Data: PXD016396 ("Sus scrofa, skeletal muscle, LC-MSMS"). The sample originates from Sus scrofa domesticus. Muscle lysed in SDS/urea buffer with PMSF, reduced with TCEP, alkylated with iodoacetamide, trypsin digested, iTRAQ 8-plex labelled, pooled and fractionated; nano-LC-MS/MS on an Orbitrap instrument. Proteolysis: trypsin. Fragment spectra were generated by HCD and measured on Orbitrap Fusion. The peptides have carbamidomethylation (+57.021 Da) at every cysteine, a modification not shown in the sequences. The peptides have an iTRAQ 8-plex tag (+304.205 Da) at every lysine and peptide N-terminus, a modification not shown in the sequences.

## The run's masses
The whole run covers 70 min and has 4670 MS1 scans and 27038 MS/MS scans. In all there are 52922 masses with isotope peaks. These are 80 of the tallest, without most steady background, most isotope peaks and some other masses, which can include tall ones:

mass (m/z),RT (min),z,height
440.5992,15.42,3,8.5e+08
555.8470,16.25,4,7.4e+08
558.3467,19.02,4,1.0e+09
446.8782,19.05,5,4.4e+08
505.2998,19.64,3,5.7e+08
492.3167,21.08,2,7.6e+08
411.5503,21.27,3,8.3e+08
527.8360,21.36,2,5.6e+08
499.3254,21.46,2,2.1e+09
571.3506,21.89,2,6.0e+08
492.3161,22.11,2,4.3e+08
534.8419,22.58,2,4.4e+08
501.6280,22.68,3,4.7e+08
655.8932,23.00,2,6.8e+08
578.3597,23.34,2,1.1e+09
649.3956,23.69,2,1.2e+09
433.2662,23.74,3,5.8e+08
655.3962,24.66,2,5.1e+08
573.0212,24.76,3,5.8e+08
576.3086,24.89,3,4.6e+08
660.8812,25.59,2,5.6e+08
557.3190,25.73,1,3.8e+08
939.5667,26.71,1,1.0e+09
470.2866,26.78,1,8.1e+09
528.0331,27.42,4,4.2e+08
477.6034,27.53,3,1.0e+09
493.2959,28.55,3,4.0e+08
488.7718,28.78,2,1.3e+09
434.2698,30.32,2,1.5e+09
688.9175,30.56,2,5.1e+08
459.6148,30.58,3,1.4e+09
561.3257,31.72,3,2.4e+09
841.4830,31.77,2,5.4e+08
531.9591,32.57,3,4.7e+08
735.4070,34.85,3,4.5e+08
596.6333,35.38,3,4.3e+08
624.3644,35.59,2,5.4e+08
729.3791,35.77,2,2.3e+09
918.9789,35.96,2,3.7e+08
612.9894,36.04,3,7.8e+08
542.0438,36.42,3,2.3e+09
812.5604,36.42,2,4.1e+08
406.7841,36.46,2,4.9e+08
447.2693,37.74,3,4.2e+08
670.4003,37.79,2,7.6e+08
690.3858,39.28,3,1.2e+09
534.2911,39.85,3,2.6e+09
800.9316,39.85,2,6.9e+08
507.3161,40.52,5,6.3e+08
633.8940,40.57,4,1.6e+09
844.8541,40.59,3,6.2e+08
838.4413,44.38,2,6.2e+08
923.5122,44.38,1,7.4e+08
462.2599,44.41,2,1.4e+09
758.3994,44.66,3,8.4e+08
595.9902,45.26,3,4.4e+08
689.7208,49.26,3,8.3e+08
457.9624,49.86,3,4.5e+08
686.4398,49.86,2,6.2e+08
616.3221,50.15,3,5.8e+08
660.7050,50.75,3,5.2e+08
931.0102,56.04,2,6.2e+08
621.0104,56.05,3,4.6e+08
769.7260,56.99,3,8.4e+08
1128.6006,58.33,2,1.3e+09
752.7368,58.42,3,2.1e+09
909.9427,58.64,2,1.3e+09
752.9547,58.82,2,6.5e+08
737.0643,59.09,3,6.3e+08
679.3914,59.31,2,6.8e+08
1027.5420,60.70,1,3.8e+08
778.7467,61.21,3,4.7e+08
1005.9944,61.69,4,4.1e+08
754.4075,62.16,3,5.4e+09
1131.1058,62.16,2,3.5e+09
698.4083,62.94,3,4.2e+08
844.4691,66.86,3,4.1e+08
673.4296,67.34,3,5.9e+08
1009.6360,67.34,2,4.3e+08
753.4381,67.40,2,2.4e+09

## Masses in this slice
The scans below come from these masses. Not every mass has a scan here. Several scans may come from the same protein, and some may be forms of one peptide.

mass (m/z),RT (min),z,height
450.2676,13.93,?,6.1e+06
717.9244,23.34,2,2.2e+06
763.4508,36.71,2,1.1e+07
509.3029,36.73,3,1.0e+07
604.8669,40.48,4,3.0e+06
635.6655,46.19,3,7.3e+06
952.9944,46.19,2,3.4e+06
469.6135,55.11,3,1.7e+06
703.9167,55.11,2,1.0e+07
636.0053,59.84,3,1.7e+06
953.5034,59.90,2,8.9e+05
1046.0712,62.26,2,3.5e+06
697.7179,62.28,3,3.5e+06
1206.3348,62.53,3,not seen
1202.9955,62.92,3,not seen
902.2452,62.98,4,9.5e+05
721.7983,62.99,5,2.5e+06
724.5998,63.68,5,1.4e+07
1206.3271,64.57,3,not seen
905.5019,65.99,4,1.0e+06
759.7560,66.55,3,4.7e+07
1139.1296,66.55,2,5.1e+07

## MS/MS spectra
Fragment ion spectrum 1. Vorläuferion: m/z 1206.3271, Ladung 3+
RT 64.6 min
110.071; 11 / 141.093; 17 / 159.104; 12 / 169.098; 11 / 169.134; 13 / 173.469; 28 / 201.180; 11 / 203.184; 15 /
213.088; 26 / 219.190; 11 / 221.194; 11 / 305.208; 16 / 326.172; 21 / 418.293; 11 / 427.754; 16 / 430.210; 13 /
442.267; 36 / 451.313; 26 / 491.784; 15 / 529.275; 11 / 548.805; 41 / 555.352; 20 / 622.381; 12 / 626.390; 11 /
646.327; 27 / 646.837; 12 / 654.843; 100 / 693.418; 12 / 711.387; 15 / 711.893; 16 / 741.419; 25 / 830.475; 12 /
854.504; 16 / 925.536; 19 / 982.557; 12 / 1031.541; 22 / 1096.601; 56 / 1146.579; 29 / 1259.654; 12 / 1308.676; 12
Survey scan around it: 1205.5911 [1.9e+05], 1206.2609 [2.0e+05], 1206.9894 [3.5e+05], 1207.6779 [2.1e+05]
Interpretation: HIADLAGNPDLVLPVPAFNVIN[Deamidated]GGSHAGNK - secure, 98%
Protein: Beta-enolase (ENO3, Q1KYT0)
Annotation:
110.071; 11 imm(H) / 141.093; 17 unassigned / 159.104; 12 unassigned / 169.098; 11 internal PA / 169.134; 13 unassigned / 173.469; 28 unassigned / 201.180; 11 unassigned / 203.184; 15 unassigned /
213.088; 26 internal PD / 219.190; 11 unassigned / 221.194; 11 unassigned / 305.208; 16 unassigned / 326.172; 21 internal PDL / 418.293; 11 unassigned / 427.754; 16 b5 2+ / 430.210; 13 unassigned /
442.267; 36 b1 / 451.313; 26 y1 / 491.784; 15 b7 2+ / 529.275; 11 internal PAFNV / 548.805; 41 b8 2+ / 555.352; 20 b2 / 622.381; 12 y3 / 626.390; 11 b3 /
646.327; 27 b10-NH3 2+ / 646.837; 12 unassigned / 654.843; 100 b10 2+ / 693.418; 12 y4 / 711.387; 15 b11 2+ / 711.893; 16 b11 2+ 13C / 741.419; 25 b4 / 830.475; 12 y5 /
854.504; 16 b5 / 925.536; 19 b6 / 982.557; 12 b7 / 1031.541; 22 y8 / 1096.601; 56 b8 / 1146.579; 29 y9 / 1259.654; 12 y10 / 1308.676; 12 b10

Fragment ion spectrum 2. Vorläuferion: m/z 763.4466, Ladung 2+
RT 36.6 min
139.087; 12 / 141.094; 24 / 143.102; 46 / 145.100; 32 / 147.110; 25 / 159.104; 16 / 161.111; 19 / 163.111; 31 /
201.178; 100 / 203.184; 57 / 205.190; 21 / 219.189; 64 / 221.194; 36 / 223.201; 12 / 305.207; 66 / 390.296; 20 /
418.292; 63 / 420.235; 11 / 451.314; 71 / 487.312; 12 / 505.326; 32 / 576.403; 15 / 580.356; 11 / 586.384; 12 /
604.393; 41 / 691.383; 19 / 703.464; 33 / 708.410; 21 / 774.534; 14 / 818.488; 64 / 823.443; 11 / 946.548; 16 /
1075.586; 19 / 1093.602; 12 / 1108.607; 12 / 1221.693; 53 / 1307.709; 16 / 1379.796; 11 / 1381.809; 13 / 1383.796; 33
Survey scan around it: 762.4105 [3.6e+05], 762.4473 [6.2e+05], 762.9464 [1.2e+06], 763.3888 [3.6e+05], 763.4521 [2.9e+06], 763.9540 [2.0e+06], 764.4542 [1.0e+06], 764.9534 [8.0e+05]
Interpretation: LSVVDQEK - secure, 99%
Protein: Beta-enolase (ENO3, Q1KYT0)
Annotation:
139.087; 12 unassigned / 141.094; 24 unassigned / 143.102; 46 unassigned / 145.100; 32 unassigned / 147.110; 25 unassigned / 159.104; 16 unassigned / 161.111; 19 unassigned / 163.111; 31 unassigned /
201.178; 100 unassigned / 203.184; 57 unassigned / 205.190; 21 unassigned / 219.189; 64 unassigned / 221.194; 36 unassigned / 223.201; 12 unassigned / 305.207; 66 unassigned / 390.296; 20 a1 /
418.292; 63 b1 / 420.235; 11 unassigned / 451.314; 71 y1 / 487.312; 12 b2-H2O / 505.326; 32 b2 / 576.403; 15 a3 / 580.356; 11 y2 / 586.384; 12 b3-H2O /
604.393; 41 b3 / 691.383; 19 y3-NH3 / 703.464; 33 b4 / 708.410; 21 y3 / 774.534; 14 unassigned / 818.488; 64 b5 / 823.443; 11 y4 / 946.548; 16 b6 /
1075.586; 19 b7 / 1093.602; 12 unassigned / 1108.607; 12 y7 / 1221.693; 53 unassigned / 1307.709; 16 unassigned / 1379.796; 11 unassigned / 1381.809; 13 unassigned / 1383.796; 33 unassigned

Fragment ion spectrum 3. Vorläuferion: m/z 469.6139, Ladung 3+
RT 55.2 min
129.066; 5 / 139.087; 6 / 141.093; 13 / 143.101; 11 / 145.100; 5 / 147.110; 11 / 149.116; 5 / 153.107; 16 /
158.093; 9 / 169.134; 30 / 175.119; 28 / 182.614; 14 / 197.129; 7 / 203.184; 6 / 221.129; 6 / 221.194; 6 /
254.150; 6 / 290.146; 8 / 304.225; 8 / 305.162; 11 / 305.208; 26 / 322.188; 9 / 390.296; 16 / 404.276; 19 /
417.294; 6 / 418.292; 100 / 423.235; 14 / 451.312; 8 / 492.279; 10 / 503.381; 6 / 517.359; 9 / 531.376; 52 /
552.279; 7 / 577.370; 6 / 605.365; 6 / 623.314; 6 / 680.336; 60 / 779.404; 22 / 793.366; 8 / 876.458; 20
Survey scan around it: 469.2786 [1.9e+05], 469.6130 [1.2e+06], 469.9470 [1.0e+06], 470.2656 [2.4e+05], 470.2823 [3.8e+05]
Interpretation: ILPVGAETFR - secure, 99%
Protein: a variant or close relative of Beta-enolase (ENO3, Q1KYT0)
Annotation:
129.066; 5 internal GA / 139.087; 6 unassigned / 141.093; 13 unassigned / 143.101; 11 unassigned / 145.100; 5 unassigned / 147.110; 11 unassigned / 149.116; 5 unassigned / 153.107; 16 unassigned /
158.093; 9 y1-NH3 / 169.134; 30 internal PV-CO / 175.119; 28 y1 / 182.614; 14 unassigned / 197.129; 7 internal PV / 203.184; 6 unassigned / 221.129; 6 unassigned / 221.194; 6 unassigned /
254.150; 6 internal PVG / 290.146; 8 unassigned / 304.225; 8 unassigned / 305.162; 11 y2-NH3 / 305.208; 26 unassigned / 322.188; 9 y2 / 390.296; 16 unassigned / 404.276; 19 unassigned /
417.294; 6 unassigned / 418.292; 100 unassigned / 423.235; 14 y3 / 451.312; 8 unassigned / 492.279; 10 unassigned / 503.381; 6 a2 / 517.359; 9 unassigned / 531.376; 52 b2 /
552.279; 7 y4 / 577.370; 6 unassigned / 605.365; 6 unassigned / 623.314; 6 y5 / 680.336; 60 y6 / 779.404; 22 y7 / 793.366; 8 unassigned / 876.458; 20 y8

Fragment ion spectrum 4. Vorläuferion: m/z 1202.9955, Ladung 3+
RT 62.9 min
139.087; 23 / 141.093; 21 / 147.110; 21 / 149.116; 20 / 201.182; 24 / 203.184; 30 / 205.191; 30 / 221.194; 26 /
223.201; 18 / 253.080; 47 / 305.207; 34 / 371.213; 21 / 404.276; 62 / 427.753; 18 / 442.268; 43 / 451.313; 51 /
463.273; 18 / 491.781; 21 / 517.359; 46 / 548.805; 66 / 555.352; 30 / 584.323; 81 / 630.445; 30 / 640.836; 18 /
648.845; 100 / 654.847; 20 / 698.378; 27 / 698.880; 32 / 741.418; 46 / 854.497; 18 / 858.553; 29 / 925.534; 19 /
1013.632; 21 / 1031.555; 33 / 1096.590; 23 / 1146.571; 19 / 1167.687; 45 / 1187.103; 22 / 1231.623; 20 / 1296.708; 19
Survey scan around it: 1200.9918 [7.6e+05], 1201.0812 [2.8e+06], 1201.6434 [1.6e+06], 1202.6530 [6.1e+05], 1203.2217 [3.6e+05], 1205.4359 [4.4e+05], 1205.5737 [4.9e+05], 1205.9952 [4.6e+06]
Interpretation: HIADLAGNAEVILPVPAFNVIN[Deamidated]GGSHAGNK as its M+2 isotope - favoured, 80%; HIADLAGNAEVILPVPAFNVINGGSHAGNK as its M+3 isotope - outside chance, 5%
Either deamidation, or the instrument picked a heavier isotope.
Protein: a variant or close relative of Beta-enolase (ENO3, Q1KYT0)
Annotation for the first candidate:
139.087; 23 unassigned / 141.093; 21 unassigned / 147.110; 21 unassigned / 149.116; 20 unassigned / 201.182; 24 unassigned / 203.184; 30 unassigned / 205.191; 30 unassigned / 221.194; 26 unassigned /
223.201; 18 unassigned / 253.080; 47 unassigned / 305.207; 34 unassigned / 371.213; 21 b4 2+ / 404.276; 62 unassigned / 427.753; 18 b5 2+ / 442.268; 43 b1 / 451.313; 51 y1 /
463.273; 18 b6 2+ / 491.781; 21 b7 2+ / 517.359; 46 unassigned / 548.805; 66 b8 2+ / 555.352; 30 b2 / 584.323; 81 b9 2+ / 630.445; 30 unassigned / 640.836; 18 unassigned /
648.845; 100 b10 2+ / 654.847; 20 unassigned / 698.378; 27 b11 2+ / 698.880; 32 b11 2+ 13C / 741.418; 46 b4 / 854.497; 18 b5 / 858.553; 29 unassigned / 925.534; 19 b6 /
1013.632; 21 unassigned / 1031.555; 33 y8 / 1096.590; 23 b8 / 1146.571; 19 y9 / 1167.687; 45 unassigned / 1187.103; 22 unassigned / 1231.623; 20 unassigned / 1296.708; 19 unassigned

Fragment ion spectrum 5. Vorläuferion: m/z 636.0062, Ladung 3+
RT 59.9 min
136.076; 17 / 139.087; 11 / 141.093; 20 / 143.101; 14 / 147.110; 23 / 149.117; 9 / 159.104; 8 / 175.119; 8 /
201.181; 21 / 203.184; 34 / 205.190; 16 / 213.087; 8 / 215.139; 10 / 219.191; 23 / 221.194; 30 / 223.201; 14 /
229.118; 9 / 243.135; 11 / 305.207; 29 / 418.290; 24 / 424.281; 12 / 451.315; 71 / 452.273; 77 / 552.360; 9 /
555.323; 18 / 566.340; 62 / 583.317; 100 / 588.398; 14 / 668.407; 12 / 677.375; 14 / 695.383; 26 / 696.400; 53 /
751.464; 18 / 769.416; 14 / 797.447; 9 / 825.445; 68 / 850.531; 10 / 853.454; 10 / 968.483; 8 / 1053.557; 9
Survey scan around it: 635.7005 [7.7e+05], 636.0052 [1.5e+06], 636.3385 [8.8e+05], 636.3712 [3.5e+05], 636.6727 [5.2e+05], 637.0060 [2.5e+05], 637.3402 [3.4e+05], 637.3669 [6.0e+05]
Interpretation: FMIELDGTEN[Deamidated]K - secure, 99%
Protein: Beta-enolase (ENO3, Q1KYT0)
Annotation:
136.076; 17 unassigned / 139.087; 11 unassigned / 141.093; 20 unassigned / 143.101; 14 unassigned / 147.110; 23 unassigned / 149.117; 9 unassigned / 159.104; 8 unassigned / 175.119; 8 unassigned /
201.181; 21 unassigned / 203.184; 34 unassigned / 205.190; 16 unassigned / 213.087; 8 unassigned / 215.139; 10 internal IE-CO / 219.191; 23 unassigned / 221.194; 30 unassigned / 223.201; 14 unassigned /
229.118; 9 internal LD / 243.135; 11 internal IE / 305.207; 29 unassigned / 418.290; 24 unassigned / 424.281; 12 a1 / 451.315; 71 y1 / 452.273; 77 b1 / 552.360; 9 unassigned /
555.323; 18 a2 / 566.340; 62 y2 / 583.317; 100 b2 / 588.398; 14 unassigned / 668.407; 12 a3 / 677.375; 14 y3-H2O / 695.383; 26 y3 / 696.400; 53 b3 /
751.464; 18 unassigned / 769.416; 14 unassigned / 797.447; 9 a4 / 825.445; 68 b4 / 850.531; 10 unassigned / 853.454; 10 y5 / 968.483; 8 y6 / 1053.557; 9 b6

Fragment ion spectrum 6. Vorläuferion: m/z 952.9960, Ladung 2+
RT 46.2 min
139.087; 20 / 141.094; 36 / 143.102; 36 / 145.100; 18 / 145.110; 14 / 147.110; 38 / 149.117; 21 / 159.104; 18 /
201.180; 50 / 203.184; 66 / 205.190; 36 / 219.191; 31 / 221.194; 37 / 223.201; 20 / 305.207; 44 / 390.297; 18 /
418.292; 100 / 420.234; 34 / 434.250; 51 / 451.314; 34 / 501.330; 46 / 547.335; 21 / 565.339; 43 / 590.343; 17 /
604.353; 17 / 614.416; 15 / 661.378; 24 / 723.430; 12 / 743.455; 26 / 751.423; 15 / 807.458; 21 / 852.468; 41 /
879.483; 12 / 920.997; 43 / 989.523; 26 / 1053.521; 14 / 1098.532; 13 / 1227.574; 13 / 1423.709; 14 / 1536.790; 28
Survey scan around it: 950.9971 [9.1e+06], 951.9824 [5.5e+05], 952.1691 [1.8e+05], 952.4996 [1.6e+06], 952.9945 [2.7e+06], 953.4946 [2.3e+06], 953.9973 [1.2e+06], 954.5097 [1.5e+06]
Interpretation: LM[Oxidation]IEMDGTENK - secure, 98%
Protein: a variant or close relative of Beta-enolase (ENO3, Q1KYT0)
Annotation:
139.087; 20 unassigned / 141.094; 36 unassigned / 143.102; 36 unassigned / 145.100; 18 unassigned / 145.110; 14 unassigned / 147.110; 38 unassigned / 149.117; 21 unassigned / 159.104; 18 unassigned /
201.180; 50 unassigned / 203.184; 66 unassigned / 205.190; 36 unassigned / 219.191; 31 unassigned / 221.194; 37 unassigned / 223.201; 20 unassigned / 305.207; 44 unassigned / 390.297; 18 a1 /
418.292; 100 b1 / 420.234; 34 unassigned / 434.250; 51 unassigned / 451.314; 34 y1 / 501.330; 46 b2-CH4SO / 547.335; 21 unassigned / 565.339; 43 unassigned / 590.343; 17 unassigned /
604.353; 17 unassigned / 614.416; 15 b3-CH4SO / 661.378; 24 unassigned / 723.430; 12 unassigned / 743.455; 26 b4-CH4SO / 751.423; 15 unassigned / 807.458; 21 b4 / 852.468; 41 y5 /
879.483; 12 unassigned / 920.997; 43 precursor-CH4SO 2+ / 989.523; 26 b6-CH4SO / 1053.521; 14 b6 / 1098.532; 13 y7 / 1227.574; 13 y8 / 1423.709; 14 unassigned / 1536.790; 28 unassigned

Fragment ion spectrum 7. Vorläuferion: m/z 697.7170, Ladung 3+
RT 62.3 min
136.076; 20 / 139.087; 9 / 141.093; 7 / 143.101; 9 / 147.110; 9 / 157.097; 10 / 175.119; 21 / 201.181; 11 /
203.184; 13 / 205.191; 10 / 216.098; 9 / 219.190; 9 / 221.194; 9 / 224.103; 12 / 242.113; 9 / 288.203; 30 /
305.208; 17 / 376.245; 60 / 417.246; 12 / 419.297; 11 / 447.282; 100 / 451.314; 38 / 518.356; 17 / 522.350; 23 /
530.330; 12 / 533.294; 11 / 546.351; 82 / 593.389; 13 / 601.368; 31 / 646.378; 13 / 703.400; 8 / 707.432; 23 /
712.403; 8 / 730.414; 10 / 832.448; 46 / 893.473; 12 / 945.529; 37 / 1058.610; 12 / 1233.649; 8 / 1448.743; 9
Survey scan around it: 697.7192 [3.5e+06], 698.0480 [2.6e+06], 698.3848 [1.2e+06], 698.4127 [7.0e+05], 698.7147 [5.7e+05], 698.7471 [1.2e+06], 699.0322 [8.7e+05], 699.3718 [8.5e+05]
Interpretation: AAVPSGAST[Dehydrated]GIYEALELR - favoured, 65%; AAVPSGAS[Dehydrated]TGIYEALELR - outside chance, 10%; AAVPS[Dehydrated]GASTGIYEALELR - outside chance, 5%
Localization is not certain.
Protein: Beta-enolase (ENO3, Q1KYT0)
Annotation for the first candidate:
136.076; 20 imm(Y) / 139.087; 9 unassigned / 141.093; 7 unassigned / 143.101; 9 unassigned / 147.110; 9 unassigned / 157.097; 10 unassigned / 175.119; 21 y1 / 201.181; 11 unassigned /
203.184; 13 unassigned / 205.191; 10 unassigned / 216.098; 9 internal SGA / 219.190; 9 unassigned / 221.194; 9 unassigned / 224.103; 12 internal PSG-H2O / 242.113; 9 internal PSG / 288.203; 30 y2 /
305.208; 17 unassigned / 376.245; 60 b1 / 417.246; 12 y3 / 419.297; 11 a2 / 447.282; 100 b2 / 451.314; 38 unassigned / 518.356; 17 a3 / 522.350; 23 unassigned /
530.330; 12 y4 / 533.294; 11 unassigned / 546.351; 82 b3 / 593.389; 13 unassigned / 601.368; 31 y5 / 646.378; 13 unassigned / 703.400; 8 unassigned / 707.432; 23 unassigned /
712.403; 8 y6-H2O / 730.414; 10 y6 / 832.448; 46 unassigned / 893.473; 12 y7 / 945.529; 37 b8 / 1058.610; 12 unassigned / 1233.649; 8 y11 / 1448.743; 9 y14

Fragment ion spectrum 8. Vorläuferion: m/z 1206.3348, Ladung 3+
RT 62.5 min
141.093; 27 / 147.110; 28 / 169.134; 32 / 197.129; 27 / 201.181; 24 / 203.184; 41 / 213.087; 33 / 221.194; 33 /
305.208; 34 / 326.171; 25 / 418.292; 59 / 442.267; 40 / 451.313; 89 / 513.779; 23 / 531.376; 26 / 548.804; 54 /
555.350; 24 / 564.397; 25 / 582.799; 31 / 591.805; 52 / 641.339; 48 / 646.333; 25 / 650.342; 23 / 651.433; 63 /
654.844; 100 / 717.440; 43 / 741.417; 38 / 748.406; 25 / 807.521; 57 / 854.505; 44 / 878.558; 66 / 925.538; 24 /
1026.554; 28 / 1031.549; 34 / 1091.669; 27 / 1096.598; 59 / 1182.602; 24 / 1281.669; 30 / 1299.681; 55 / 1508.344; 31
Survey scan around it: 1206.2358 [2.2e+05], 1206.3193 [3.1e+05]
Interpretation: HIADLAGNPDLVLPVPAFNVINGGSHAGNK as its M+1 isotope - favoured, 70%; HIADLAGNPDLVLPVPAFNVIN[Deamidated]GGSHAGNK - outside chance, 15%
Either deamidation, or the instrument picked a heavier isotope.
Protein: Beta-enolase (ENO3, Q1KYT0)
Annotation for the first candidate:
141.093; 27 unassigned / 147.110; 28 unassigned / 169.134; 32 unassigned / 197.129; 27 unassigned / 201.181; 24 unassigned / 203.184; 41 unassigned / 213.087; 33 unassigned / 221.194; 33 unassigned /
305.208; 34 unassigned / 326.171; 25 internal PDL / 418.292; 59 unassigned / 442.267; 40 b1 / 451.313; 89 y1 / 513.779; 23 unassigned / 531.376; 26 unassigned / 548.804; 54 b8 2+ /
555.350; 24 b2 / 564.397; 25 unassigned / 582.799; 31 unassigned / 591.805; 52 unassigned / 641.339; 48 unassigned / 646.333; 25 b10-NH3 2+ / 650.342; 23 unassigned / 651.433; 63 unassigned /
654.844; 100 b10 2+ / 717.440; 43 unassigned / 741.417; 38 b4 / 748.406; 25 unassigned / 807.521; 57 unassigned / 854.505; 44 b5 / 878.558; 66 unassigned / 925.538; 24 b6 /
1026.554; 28 unassigned / 1031.549; 34 y8 / 1091.669; 27 unassigned / 1096.598; 59 b8 / 1182.602; 24 unassigned / 1281.669; 30 unassigned / 1299.681; 55 unassigned / 1508.344; 31 unassigned

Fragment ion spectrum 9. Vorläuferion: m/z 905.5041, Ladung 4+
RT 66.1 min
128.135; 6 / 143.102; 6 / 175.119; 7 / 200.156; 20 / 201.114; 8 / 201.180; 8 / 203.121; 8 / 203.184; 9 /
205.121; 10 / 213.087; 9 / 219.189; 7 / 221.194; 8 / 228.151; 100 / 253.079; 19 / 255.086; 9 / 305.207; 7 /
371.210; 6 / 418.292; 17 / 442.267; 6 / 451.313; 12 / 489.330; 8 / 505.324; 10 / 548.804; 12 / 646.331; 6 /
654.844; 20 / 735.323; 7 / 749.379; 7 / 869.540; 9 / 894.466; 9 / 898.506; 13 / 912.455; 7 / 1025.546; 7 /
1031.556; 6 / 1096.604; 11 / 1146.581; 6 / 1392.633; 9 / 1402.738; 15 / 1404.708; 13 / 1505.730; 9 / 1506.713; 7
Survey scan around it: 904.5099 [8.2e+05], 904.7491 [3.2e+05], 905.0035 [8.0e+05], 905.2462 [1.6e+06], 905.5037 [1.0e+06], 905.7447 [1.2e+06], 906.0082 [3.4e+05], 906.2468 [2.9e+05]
Interpretation: HIADLAGNPDLVLPVPAFNVIN[Deamidated]GGSHAGNK as its M+2 isotope - probable, 85%
Protein: Beta-enolase (ENO3, Q1KYT0)
Annotation:
128.135; 6 unassigned / 143.102; 6 unassigned / 175.119; 7 unassigned / 200.156; 20 unassigned / 201.114; 8 unassigned / 201.180; 8 unassigned / 203.121; 8 unassigned / 203.184; 9 unassigned /
205.121; 10 unassigned / 213.087; 9 unassigned / 219.189; 7 unassigned / 221.194; 8 unassigned / 228.151; 100 unassigned / 253.079; 19 unassigned / 255.086; 9 unassigned / 305.207; 7 unassigned /
371.210; 6 b4 2+ / 418.292; 17 unassigned / 442.267; 6 b1 / 451.313; 12 y1 / 489.330; 8 unassigned / 505.324; 10 unassigned / 548.804; 12 b8 2+ / 646.331; 6 b10-NH3 2+ /
654.844; 20 b10 2+ / 735.323; 7 unassigned / 749.379; 7 unassigned / 869.540; 9 unassigned / 894.466; 9 y15 2+ / 898.506; 13 unassigned / 912.455; 7 unassigned / 1025.546; 7 unassigned /
1031.556; 6 y8 / 1096.604; 11 b8 / 1146.581; 6 y9 / 1392.633; 9 unassigned / 1402.738; 15 unassigned / 1404.708; 13 unassigned / 1505.730; 9 unassigned / 1506.713; 7 unassigned

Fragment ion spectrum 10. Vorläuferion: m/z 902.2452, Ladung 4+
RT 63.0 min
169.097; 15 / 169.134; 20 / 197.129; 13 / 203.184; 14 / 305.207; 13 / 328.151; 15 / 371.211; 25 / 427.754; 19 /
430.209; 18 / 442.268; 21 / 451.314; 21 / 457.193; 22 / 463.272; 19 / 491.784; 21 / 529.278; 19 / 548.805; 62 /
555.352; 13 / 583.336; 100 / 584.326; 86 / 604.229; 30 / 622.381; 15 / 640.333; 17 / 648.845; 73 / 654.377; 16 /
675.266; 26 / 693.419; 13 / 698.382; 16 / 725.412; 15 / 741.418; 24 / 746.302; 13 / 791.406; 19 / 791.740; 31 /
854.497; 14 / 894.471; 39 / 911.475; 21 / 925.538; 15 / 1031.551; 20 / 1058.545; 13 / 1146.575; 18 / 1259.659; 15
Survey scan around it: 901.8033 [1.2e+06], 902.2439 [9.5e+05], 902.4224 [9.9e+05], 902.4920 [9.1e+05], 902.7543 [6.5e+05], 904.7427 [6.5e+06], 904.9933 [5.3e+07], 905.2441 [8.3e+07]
Interpretation: HIADLAGNAEVILPVPAFNVIN[Deamidated]GGSHAGNK as its M+1 isotope - probable, 90%
Protein: a variant or close relative of Beta-enolase (ENO3, Q1KYT0)
Annotation:
169.097; 15 internal PA / 169.134; 20 internal PV-CO / 197.129; 13 internal PV / 203.184; 14 unassigned / 305.207; 13 unassigned / 328.151; 15 unassigned / 371.211; 25 b4 2+ / 427.754; 19 b5 2+ /
430.209; 18 internal PAFN / 442.268; 21 b1 / 451.314; 21 y1 / 457.193; 22 unassigned / 463.272; 19 b6 2+ / 491.784; 21 b7 2+ / 529.278; 19 internal PAFNV / 548.805; 62 b8 2+ /
555.352; 13 b2 / 583.336; 100 unassigned / 584.326; 86 b9 2+ / 604.229; 30 unassigned / 622.381; 15 y3 / 640.333; 17 b10-NH3 2+ / 648.845; 73 b10 2+ / 654.377; 16 unassigned /
675.266; 26 unassigned / 693.419; 13 y4 / 698.382; 16 b11 2+ / 725.412; 15 unassigned / 741.418; 24 b4 / 746.302; 13 unassigned / 791.406; 19 unassigned / 791.740; 31 unassigned /
854.497; 14 b5 / 894.471; 39 y15 2+ / 911.475; 21 unassigned / 925.538; 15 b6 / 1031.551; 20 y8 / 1058.545; 13 unassigned / 1146.575; 18 y9 / 1259.659; 15 y10

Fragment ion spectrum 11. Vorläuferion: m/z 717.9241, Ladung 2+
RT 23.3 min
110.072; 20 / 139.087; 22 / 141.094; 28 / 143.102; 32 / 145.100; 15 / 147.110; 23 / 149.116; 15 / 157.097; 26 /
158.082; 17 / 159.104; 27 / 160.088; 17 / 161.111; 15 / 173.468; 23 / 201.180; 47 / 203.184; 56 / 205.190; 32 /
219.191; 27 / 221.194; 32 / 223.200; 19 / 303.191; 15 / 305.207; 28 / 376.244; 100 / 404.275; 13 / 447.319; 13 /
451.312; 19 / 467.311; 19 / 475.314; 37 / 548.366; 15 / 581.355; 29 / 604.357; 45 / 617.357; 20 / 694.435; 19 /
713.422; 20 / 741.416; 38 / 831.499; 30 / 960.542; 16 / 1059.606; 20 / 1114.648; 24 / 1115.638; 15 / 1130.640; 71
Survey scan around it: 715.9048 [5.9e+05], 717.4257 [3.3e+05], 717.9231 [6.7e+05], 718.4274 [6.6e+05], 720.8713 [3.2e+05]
Interpretation: unidentified

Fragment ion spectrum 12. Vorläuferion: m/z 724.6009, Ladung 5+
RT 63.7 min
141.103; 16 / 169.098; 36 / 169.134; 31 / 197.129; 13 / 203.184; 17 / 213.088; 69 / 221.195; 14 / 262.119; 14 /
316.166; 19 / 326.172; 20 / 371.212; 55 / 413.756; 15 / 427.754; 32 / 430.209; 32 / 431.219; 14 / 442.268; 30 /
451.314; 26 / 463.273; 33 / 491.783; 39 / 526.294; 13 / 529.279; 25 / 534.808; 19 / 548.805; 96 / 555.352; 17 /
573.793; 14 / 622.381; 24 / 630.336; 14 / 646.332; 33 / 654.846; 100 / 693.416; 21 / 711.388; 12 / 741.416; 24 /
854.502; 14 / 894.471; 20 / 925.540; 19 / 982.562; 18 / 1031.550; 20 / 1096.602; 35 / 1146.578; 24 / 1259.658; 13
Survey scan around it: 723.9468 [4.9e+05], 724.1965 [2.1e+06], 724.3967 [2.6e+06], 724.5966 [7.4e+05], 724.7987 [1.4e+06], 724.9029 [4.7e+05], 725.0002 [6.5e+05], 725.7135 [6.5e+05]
Interpretation: HIADLAGNPDLVLPVPAFNVIN[Deamidated]GGSHAGNK as its M+2 isotope - probable, 90%
Protein: Beta-enolase (ENO3, Q1KYT0)
Annotation:
141.103; 16 internal PA-CO / 169.098; 36 internal PA / 169.134; 31 internal PV-CO / 197.129; 13 internal PV / 203.184; 17 unassigned / 213.088; 69 internal PD / 221.195; 14 unassigned / 262.119; 14 internal FN /
316.166; 19 internal PAF / 326.172; 20 internal PDL / 371.212; 55 b4 2+ / 413.756; 15 unassigned / 427.754; 32 b5 2+ / 430.209; 32 internal PAFN / 431.219; 14 unassigned / 442.268; 30 b1 /
451.314; 26 y1 / 463.273; 33 b6 2+ / 491.783; 39 b7 2+ / 526.294; 13 unassigned / 529.279; 25 internal PAFNV / 534.808; 19 unassigned / 548.805; 96 b8 2+ / 555.352; 17 b2 /
573.793; 14 y9 2+ / 622.381; 24 y3 / 630.336; 14 y10 2+ / 646.332; 33 b10-NH3 2+ / 654.846; 100 b10 2+ / 693.416; 21 y4 / 711.388; 12 b11 2+ / 741.416; 24 b4 /
854.502; 14 b5 / 894.471; 20 y15 2+ / 925.540; 19 b6 / 982.562; 18 b7 / 1031.550; 20 y8 / 1096.602; 35 b8 / 1146.578; 24 y9 / 1259.658; 13 y10

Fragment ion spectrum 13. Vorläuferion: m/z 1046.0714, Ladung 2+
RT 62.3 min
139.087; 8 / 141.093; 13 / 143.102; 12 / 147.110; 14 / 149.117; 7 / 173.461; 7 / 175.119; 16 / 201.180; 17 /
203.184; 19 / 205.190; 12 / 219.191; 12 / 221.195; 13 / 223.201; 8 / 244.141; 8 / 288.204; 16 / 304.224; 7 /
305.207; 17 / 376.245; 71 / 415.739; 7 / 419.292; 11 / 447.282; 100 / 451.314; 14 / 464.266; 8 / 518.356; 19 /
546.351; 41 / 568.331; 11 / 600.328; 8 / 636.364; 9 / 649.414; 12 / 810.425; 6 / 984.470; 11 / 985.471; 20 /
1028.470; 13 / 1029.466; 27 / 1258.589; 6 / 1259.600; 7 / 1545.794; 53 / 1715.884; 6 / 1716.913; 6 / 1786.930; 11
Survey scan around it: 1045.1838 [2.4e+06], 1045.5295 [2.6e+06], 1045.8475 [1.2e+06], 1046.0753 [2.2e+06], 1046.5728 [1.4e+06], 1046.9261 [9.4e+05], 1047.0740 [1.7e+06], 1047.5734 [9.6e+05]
Interpretation: AAVPSGAS[Dehydrated]TGIYEALELR - outside chance, 10%; AAVPS[Dehydrated]GASTGIYEALELR - outside chance, 10%; AAVPSGASTGIYEALE[Dehydrated]LR - outside chance, 5%; AAVPSGASTGIYE[Dehydrated]ALELR - outside chance, 5%
Localization is not certain.
Protein: Beta-enolase (ENO3, Q1KYT0), if the peptide is right
Annotation for the first candidate:
139.087; 8 unassigned / 141.093; 13 unassigned / 143.102; 12 unassigned / 147.110; 14 unassigned / 149.117; 7 unassigned / 173.461; 7 unassigned / 175.119; 16 y1 / 201.180; 17 unassigned /
203.184; 19 unassigned / 205.190; 12 unassigned / 219.191; 12 unassigned / 221.195; 13 unassigned / 223.201; 8 unassigned / 244.141; 8 unassigned / 288.204; 16 y2 / 304.224; 7 unassigned /
305.207; 17 unassigned / 376.245; 71 b1 / 415.739; 7 unassigned / 419.292; 11 a2 / 447.282; 100 b2 / 451.314; 14 unassigned / 464.266; 8 unassigned / 518.356; 19 a3 /
546.351; 41 b3 / 568.331; 11 unassigned / 600.328; 8 unassigned / 636.364; 9 unassigned / 649.414; 12 unassigned / 810.425; 6 unassigned / 984.470; 11 unassigned / 985.471; 20 unassigned /
1028.470; 13 unassigned / 1029.466; 27 unassigned / 1258.589; 6 unassigned / 1259.600; 7 unassigned / 1545.794; 53 y15 / 1715.884; 6 y17 / 1716.913; 6 unassigned / 1786.930; 11 unassigned

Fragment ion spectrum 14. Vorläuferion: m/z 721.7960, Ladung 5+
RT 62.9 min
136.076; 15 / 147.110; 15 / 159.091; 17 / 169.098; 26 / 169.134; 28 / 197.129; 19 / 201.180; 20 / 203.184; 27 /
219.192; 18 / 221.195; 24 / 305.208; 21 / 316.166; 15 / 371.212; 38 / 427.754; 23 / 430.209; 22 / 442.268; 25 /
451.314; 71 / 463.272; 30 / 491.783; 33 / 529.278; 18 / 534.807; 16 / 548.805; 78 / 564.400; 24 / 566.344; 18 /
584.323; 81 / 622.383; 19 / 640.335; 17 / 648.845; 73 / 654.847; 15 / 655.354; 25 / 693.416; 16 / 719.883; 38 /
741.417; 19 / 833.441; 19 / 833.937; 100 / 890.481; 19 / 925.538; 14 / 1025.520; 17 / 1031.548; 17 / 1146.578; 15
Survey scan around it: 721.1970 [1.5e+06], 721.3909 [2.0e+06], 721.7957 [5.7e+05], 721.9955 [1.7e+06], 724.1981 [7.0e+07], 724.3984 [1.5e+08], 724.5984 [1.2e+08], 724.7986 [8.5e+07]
Interpretation: HIADLAGNAEVILPVPAFNVIN[Deamidated]GGSHAGNK - probable, 85%
Protein: a variant or close relative of Beta-enolase (ENO3, Q1KYT0)
Annotation:
136.076; 15 unassigned / 147.110; 15 unassigned / 159.091; 17 unassigned / 169.098; 26 internal PA / 169.134; 28 internal PV-CO / 197.129; 19 internal PV / 201.180; 20 unassigned / 203.184; 27 unassigned /
219.192; 18 unassigned / 221.195; 24 unassigned / 305.208; 21 unassigned / 316.166; 15 internal PAF / 371.212; 38 b4 2+ / 427.754; 23 b5 2+ / 430.209; 22 internal PAFN / 442.268; 25 b1 /
451.314; 71 y1 / 463.272; 30 b6 2+ / 491.783; 33 b7 2+ / 529.278; 18 internal PAFNV / 534.807; 16 unassigned / 548.805; 78 b8 2+ / 564.400; 24 unassigned / 566.344; 18 unassigned /
584.323; 81 b9 2+ / 622.383; 19 y3 / 640.335; 17 b10-NH3 2+ / 648.845; 73 b10 2+ / 654.847; 15 unassigned / 655.354; 25 unassigned / 693.416; 16 y4 / 719.883; 38 unassigned /
741.417; 19 b4 / 833.441; 19 unassigned / 833.937; 100 unassigned / 890.481; 19 unassigned / 925.538; 14 b6 / 1025.520; 17 unassigned / 1031.548; 17 y8 / 1146.578; 15 y9

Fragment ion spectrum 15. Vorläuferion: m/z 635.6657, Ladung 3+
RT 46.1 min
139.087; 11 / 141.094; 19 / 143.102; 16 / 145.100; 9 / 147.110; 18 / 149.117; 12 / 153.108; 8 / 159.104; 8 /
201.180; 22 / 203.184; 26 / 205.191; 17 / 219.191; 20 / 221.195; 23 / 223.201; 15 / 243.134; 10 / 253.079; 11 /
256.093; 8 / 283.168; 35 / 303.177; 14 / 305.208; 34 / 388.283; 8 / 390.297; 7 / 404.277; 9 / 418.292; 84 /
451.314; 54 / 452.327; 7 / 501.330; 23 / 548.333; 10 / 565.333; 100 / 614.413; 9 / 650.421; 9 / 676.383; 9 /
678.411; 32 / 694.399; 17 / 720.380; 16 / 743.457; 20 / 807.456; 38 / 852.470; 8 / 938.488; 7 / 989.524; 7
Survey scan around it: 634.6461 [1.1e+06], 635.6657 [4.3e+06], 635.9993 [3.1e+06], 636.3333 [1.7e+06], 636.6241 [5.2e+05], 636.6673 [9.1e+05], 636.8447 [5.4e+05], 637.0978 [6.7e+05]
The same neutral mass as scan 6, at another charge and at about the same time. Shared peaks include scan 6's b1, b4, y1 and y5.
Interpretation: LM[Oxidation]IEMDGTENK - secure, 99%
Protein: a variant or close relative of Beta-enolase (ENO3, Q1KYT0)
Annotation:
139.087; 11 unassigned / 141.094; 19 unassigned / 143.102; 16 unassigned / 145.100; 9 unassigned / 147.110; 18 unassigned / 149.117; 12 unassigned / 153.108; 8 unassigned / 159.104; 8 unassigned /
201.180; 22 unassigned / 203.184; 26 unassigned / 205.191; 17 unassigned / 219.191; 20 unassigned / 221.195; 23 unassigned / 223.201; 15 unassigned / 243.134; 10 internal IE / 253.079; 11 unassigned /
256.093; 8 unassigned / 283.168; 35 unassigned / 303.177; 14 unassigned / 305.208; 34 unassigned / 388.283; 8 unassigned / 390.297; 7 a1 / 404.277; 9 unassigned / 418.292; 84 b1 /
451.314; 54 y1 / 452.327; 7 unassigned / 501.330; 23 b2-CH4SO / 548.333; 10 y2-NH3 / 565.333; 100 b2 / 614.413; 9 b3-CH4SO / 650.421; 9 a3 / 676.383; 9 y3-H2O /
678.411; 32 b3 / 694.399; 17 y3 / 720.380; 16 unassigned / 743.457; 20 b4-CH4SO / 807.456; 38 b4 / 852.470; 8 y5 / 938.488; 7 b5 / 989.524; 7 b6-CH4SO

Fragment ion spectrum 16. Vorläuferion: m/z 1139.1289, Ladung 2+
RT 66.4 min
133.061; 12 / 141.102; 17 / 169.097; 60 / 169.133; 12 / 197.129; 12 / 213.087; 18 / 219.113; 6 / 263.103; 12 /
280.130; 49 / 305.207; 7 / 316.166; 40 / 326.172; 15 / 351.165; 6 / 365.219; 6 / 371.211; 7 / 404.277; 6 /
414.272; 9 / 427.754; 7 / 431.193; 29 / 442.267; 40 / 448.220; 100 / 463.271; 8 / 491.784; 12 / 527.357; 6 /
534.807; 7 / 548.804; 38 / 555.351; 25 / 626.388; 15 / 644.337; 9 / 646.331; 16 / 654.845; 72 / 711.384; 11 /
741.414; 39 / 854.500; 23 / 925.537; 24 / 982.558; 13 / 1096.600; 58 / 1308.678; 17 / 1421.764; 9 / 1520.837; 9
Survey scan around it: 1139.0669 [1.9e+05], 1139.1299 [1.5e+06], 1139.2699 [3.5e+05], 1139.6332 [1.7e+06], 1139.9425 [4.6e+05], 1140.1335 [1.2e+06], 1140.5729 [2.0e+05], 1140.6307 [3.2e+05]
Relative to scan 1, the neutral mass is about 1339.72 Da lighter. Recurring here: that scan's b4, b5, b6, b7, b8, b10, b10 2+ and b11 2+.
Interpretation: HIADLAGNPDLVLPVPAFN - secure, 99%
Protein: Beta-enolase (ENO3, Q1KYT0)
Annotation:
133.061; 12 y1 / 141.102; 17 internal PA-CO / 169.097; 60 internal PA / 169.133; 12 internal PV-CO / 197.129; 12 internal PV / 213.087; 18 internal PD / 219.113; 6 internal AF / 263.103; 12 y2-NH3 /
280.130; 49 y2 / 305.207; 7 unassigned / 316.166; 40 internal PAF / 326.172; 15 internal PDL / 351.165; 6 y3 / 365.219; 6 internal PVPA / 371.211; 7 unassigned / 404.277; 6 unassigned /
414.272; 9 a1 / 427.754; 7 unassigned / 431.193; 29 y4-NH3 / 442.267; 40 b1 / 448.220; 100 y4 / 463.271; 8 unassigned / 491.784; 12 unassigned / 527.357; 6 a2 /
534.807; 7 unassigned / 548.804; 38 unassigned / 555.351; 25 b2 / 626.388; 15 b3 / 644.337; 9 y6 / 646.331; 16 b10-NH3 2+ / 654.845; 72 b10 2+ / 711.384; 11 b11 2+ /
741.414; 39 b4 / 854.500; 23 b5 / 925.537; 24 b6 / 982.558; 13 b7 / 1096.600; 58 b8 / 1308.678; 17 b10 / 1421.764; 9 b11 / 1520.837; 9 b12

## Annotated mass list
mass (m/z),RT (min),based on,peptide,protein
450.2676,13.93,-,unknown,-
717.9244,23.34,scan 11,unknown,-
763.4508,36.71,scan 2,LSVVDQEK,ENO3
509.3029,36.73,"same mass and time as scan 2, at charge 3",LSVVDQEK,ENO3
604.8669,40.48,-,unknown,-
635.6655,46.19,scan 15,LM[Oxidation]IEMDGTENK,a variant or close relative of ENO3
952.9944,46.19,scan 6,LM[Oxidation]IEMDGTENK,a variant or close relative of ENO3
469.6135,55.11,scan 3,ILPVGAETFR,a variant or close relative of ENO3
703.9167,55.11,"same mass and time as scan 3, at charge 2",ILPVGAETFR,a variant or close relative of ENO3
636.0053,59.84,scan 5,FMIELDGTEN[Deamidated]K,ENO3
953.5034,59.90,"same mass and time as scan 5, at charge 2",FMIELDGTEN[Deamidated]K,ENO3
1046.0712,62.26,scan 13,AAVPSGAS[Dehydrated]TGIYEALELR (only a guess),"ENO3, if the peptide is right"
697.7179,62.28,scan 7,AAVPSGAST[Dehydrated]GIYEALELR (site uncertain),ENO3
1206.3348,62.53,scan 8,HIADLAGNPDLVLPVPAFNVINGGSHAGNK as its M+1 isotope (uncertain),ENO3
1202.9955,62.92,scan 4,HIADLAGNAEVILPVPAFNVIN[Deamidated]GGSHAGNK as its M+2 isotope (uncertain),a variant or close relative of ENO3
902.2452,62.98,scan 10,HIADLAGNAEVILPVPAFNVIN[Deamidated]GGSHAGNK as its M+1 isotope,a variant or close relative of ENO3
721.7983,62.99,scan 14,HIADLAGNAEVILPVPAFNVIN[Deamidated]GGSHAGNK,a variant or close relative of ENO3
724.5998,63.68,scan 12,HIADLAGNPDLVLPVPAFNVIN[Deamidated]GGSHAGNK as its M+2 isotope,ENO3
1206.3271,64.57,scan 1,HIADLAGNPDLVLPVPAFNVIN[Deamidated]GGSHAGNK,ENO3
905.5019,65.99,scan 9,HIADLAGNPDLVLPVPAFNVIN[Deamidated]GGSHAGNK as its M+2 isotope,ENO3
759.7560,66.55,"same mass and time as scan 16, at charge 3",HIADLAGNPDLVLPVPAFN,ENO3
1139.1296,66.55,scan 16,HIADLAGNPDLVLPVPAFN,ENO3

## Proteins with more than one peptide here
- Scans 1, 2, 3, 4, 5, 6, 7, 8, 9, 10, 12, 14, 15 and 16: 8 peptides of Beta-enolase (ENO3, Q1KYT0) or of its close relatives. Scan 13 may belong here too.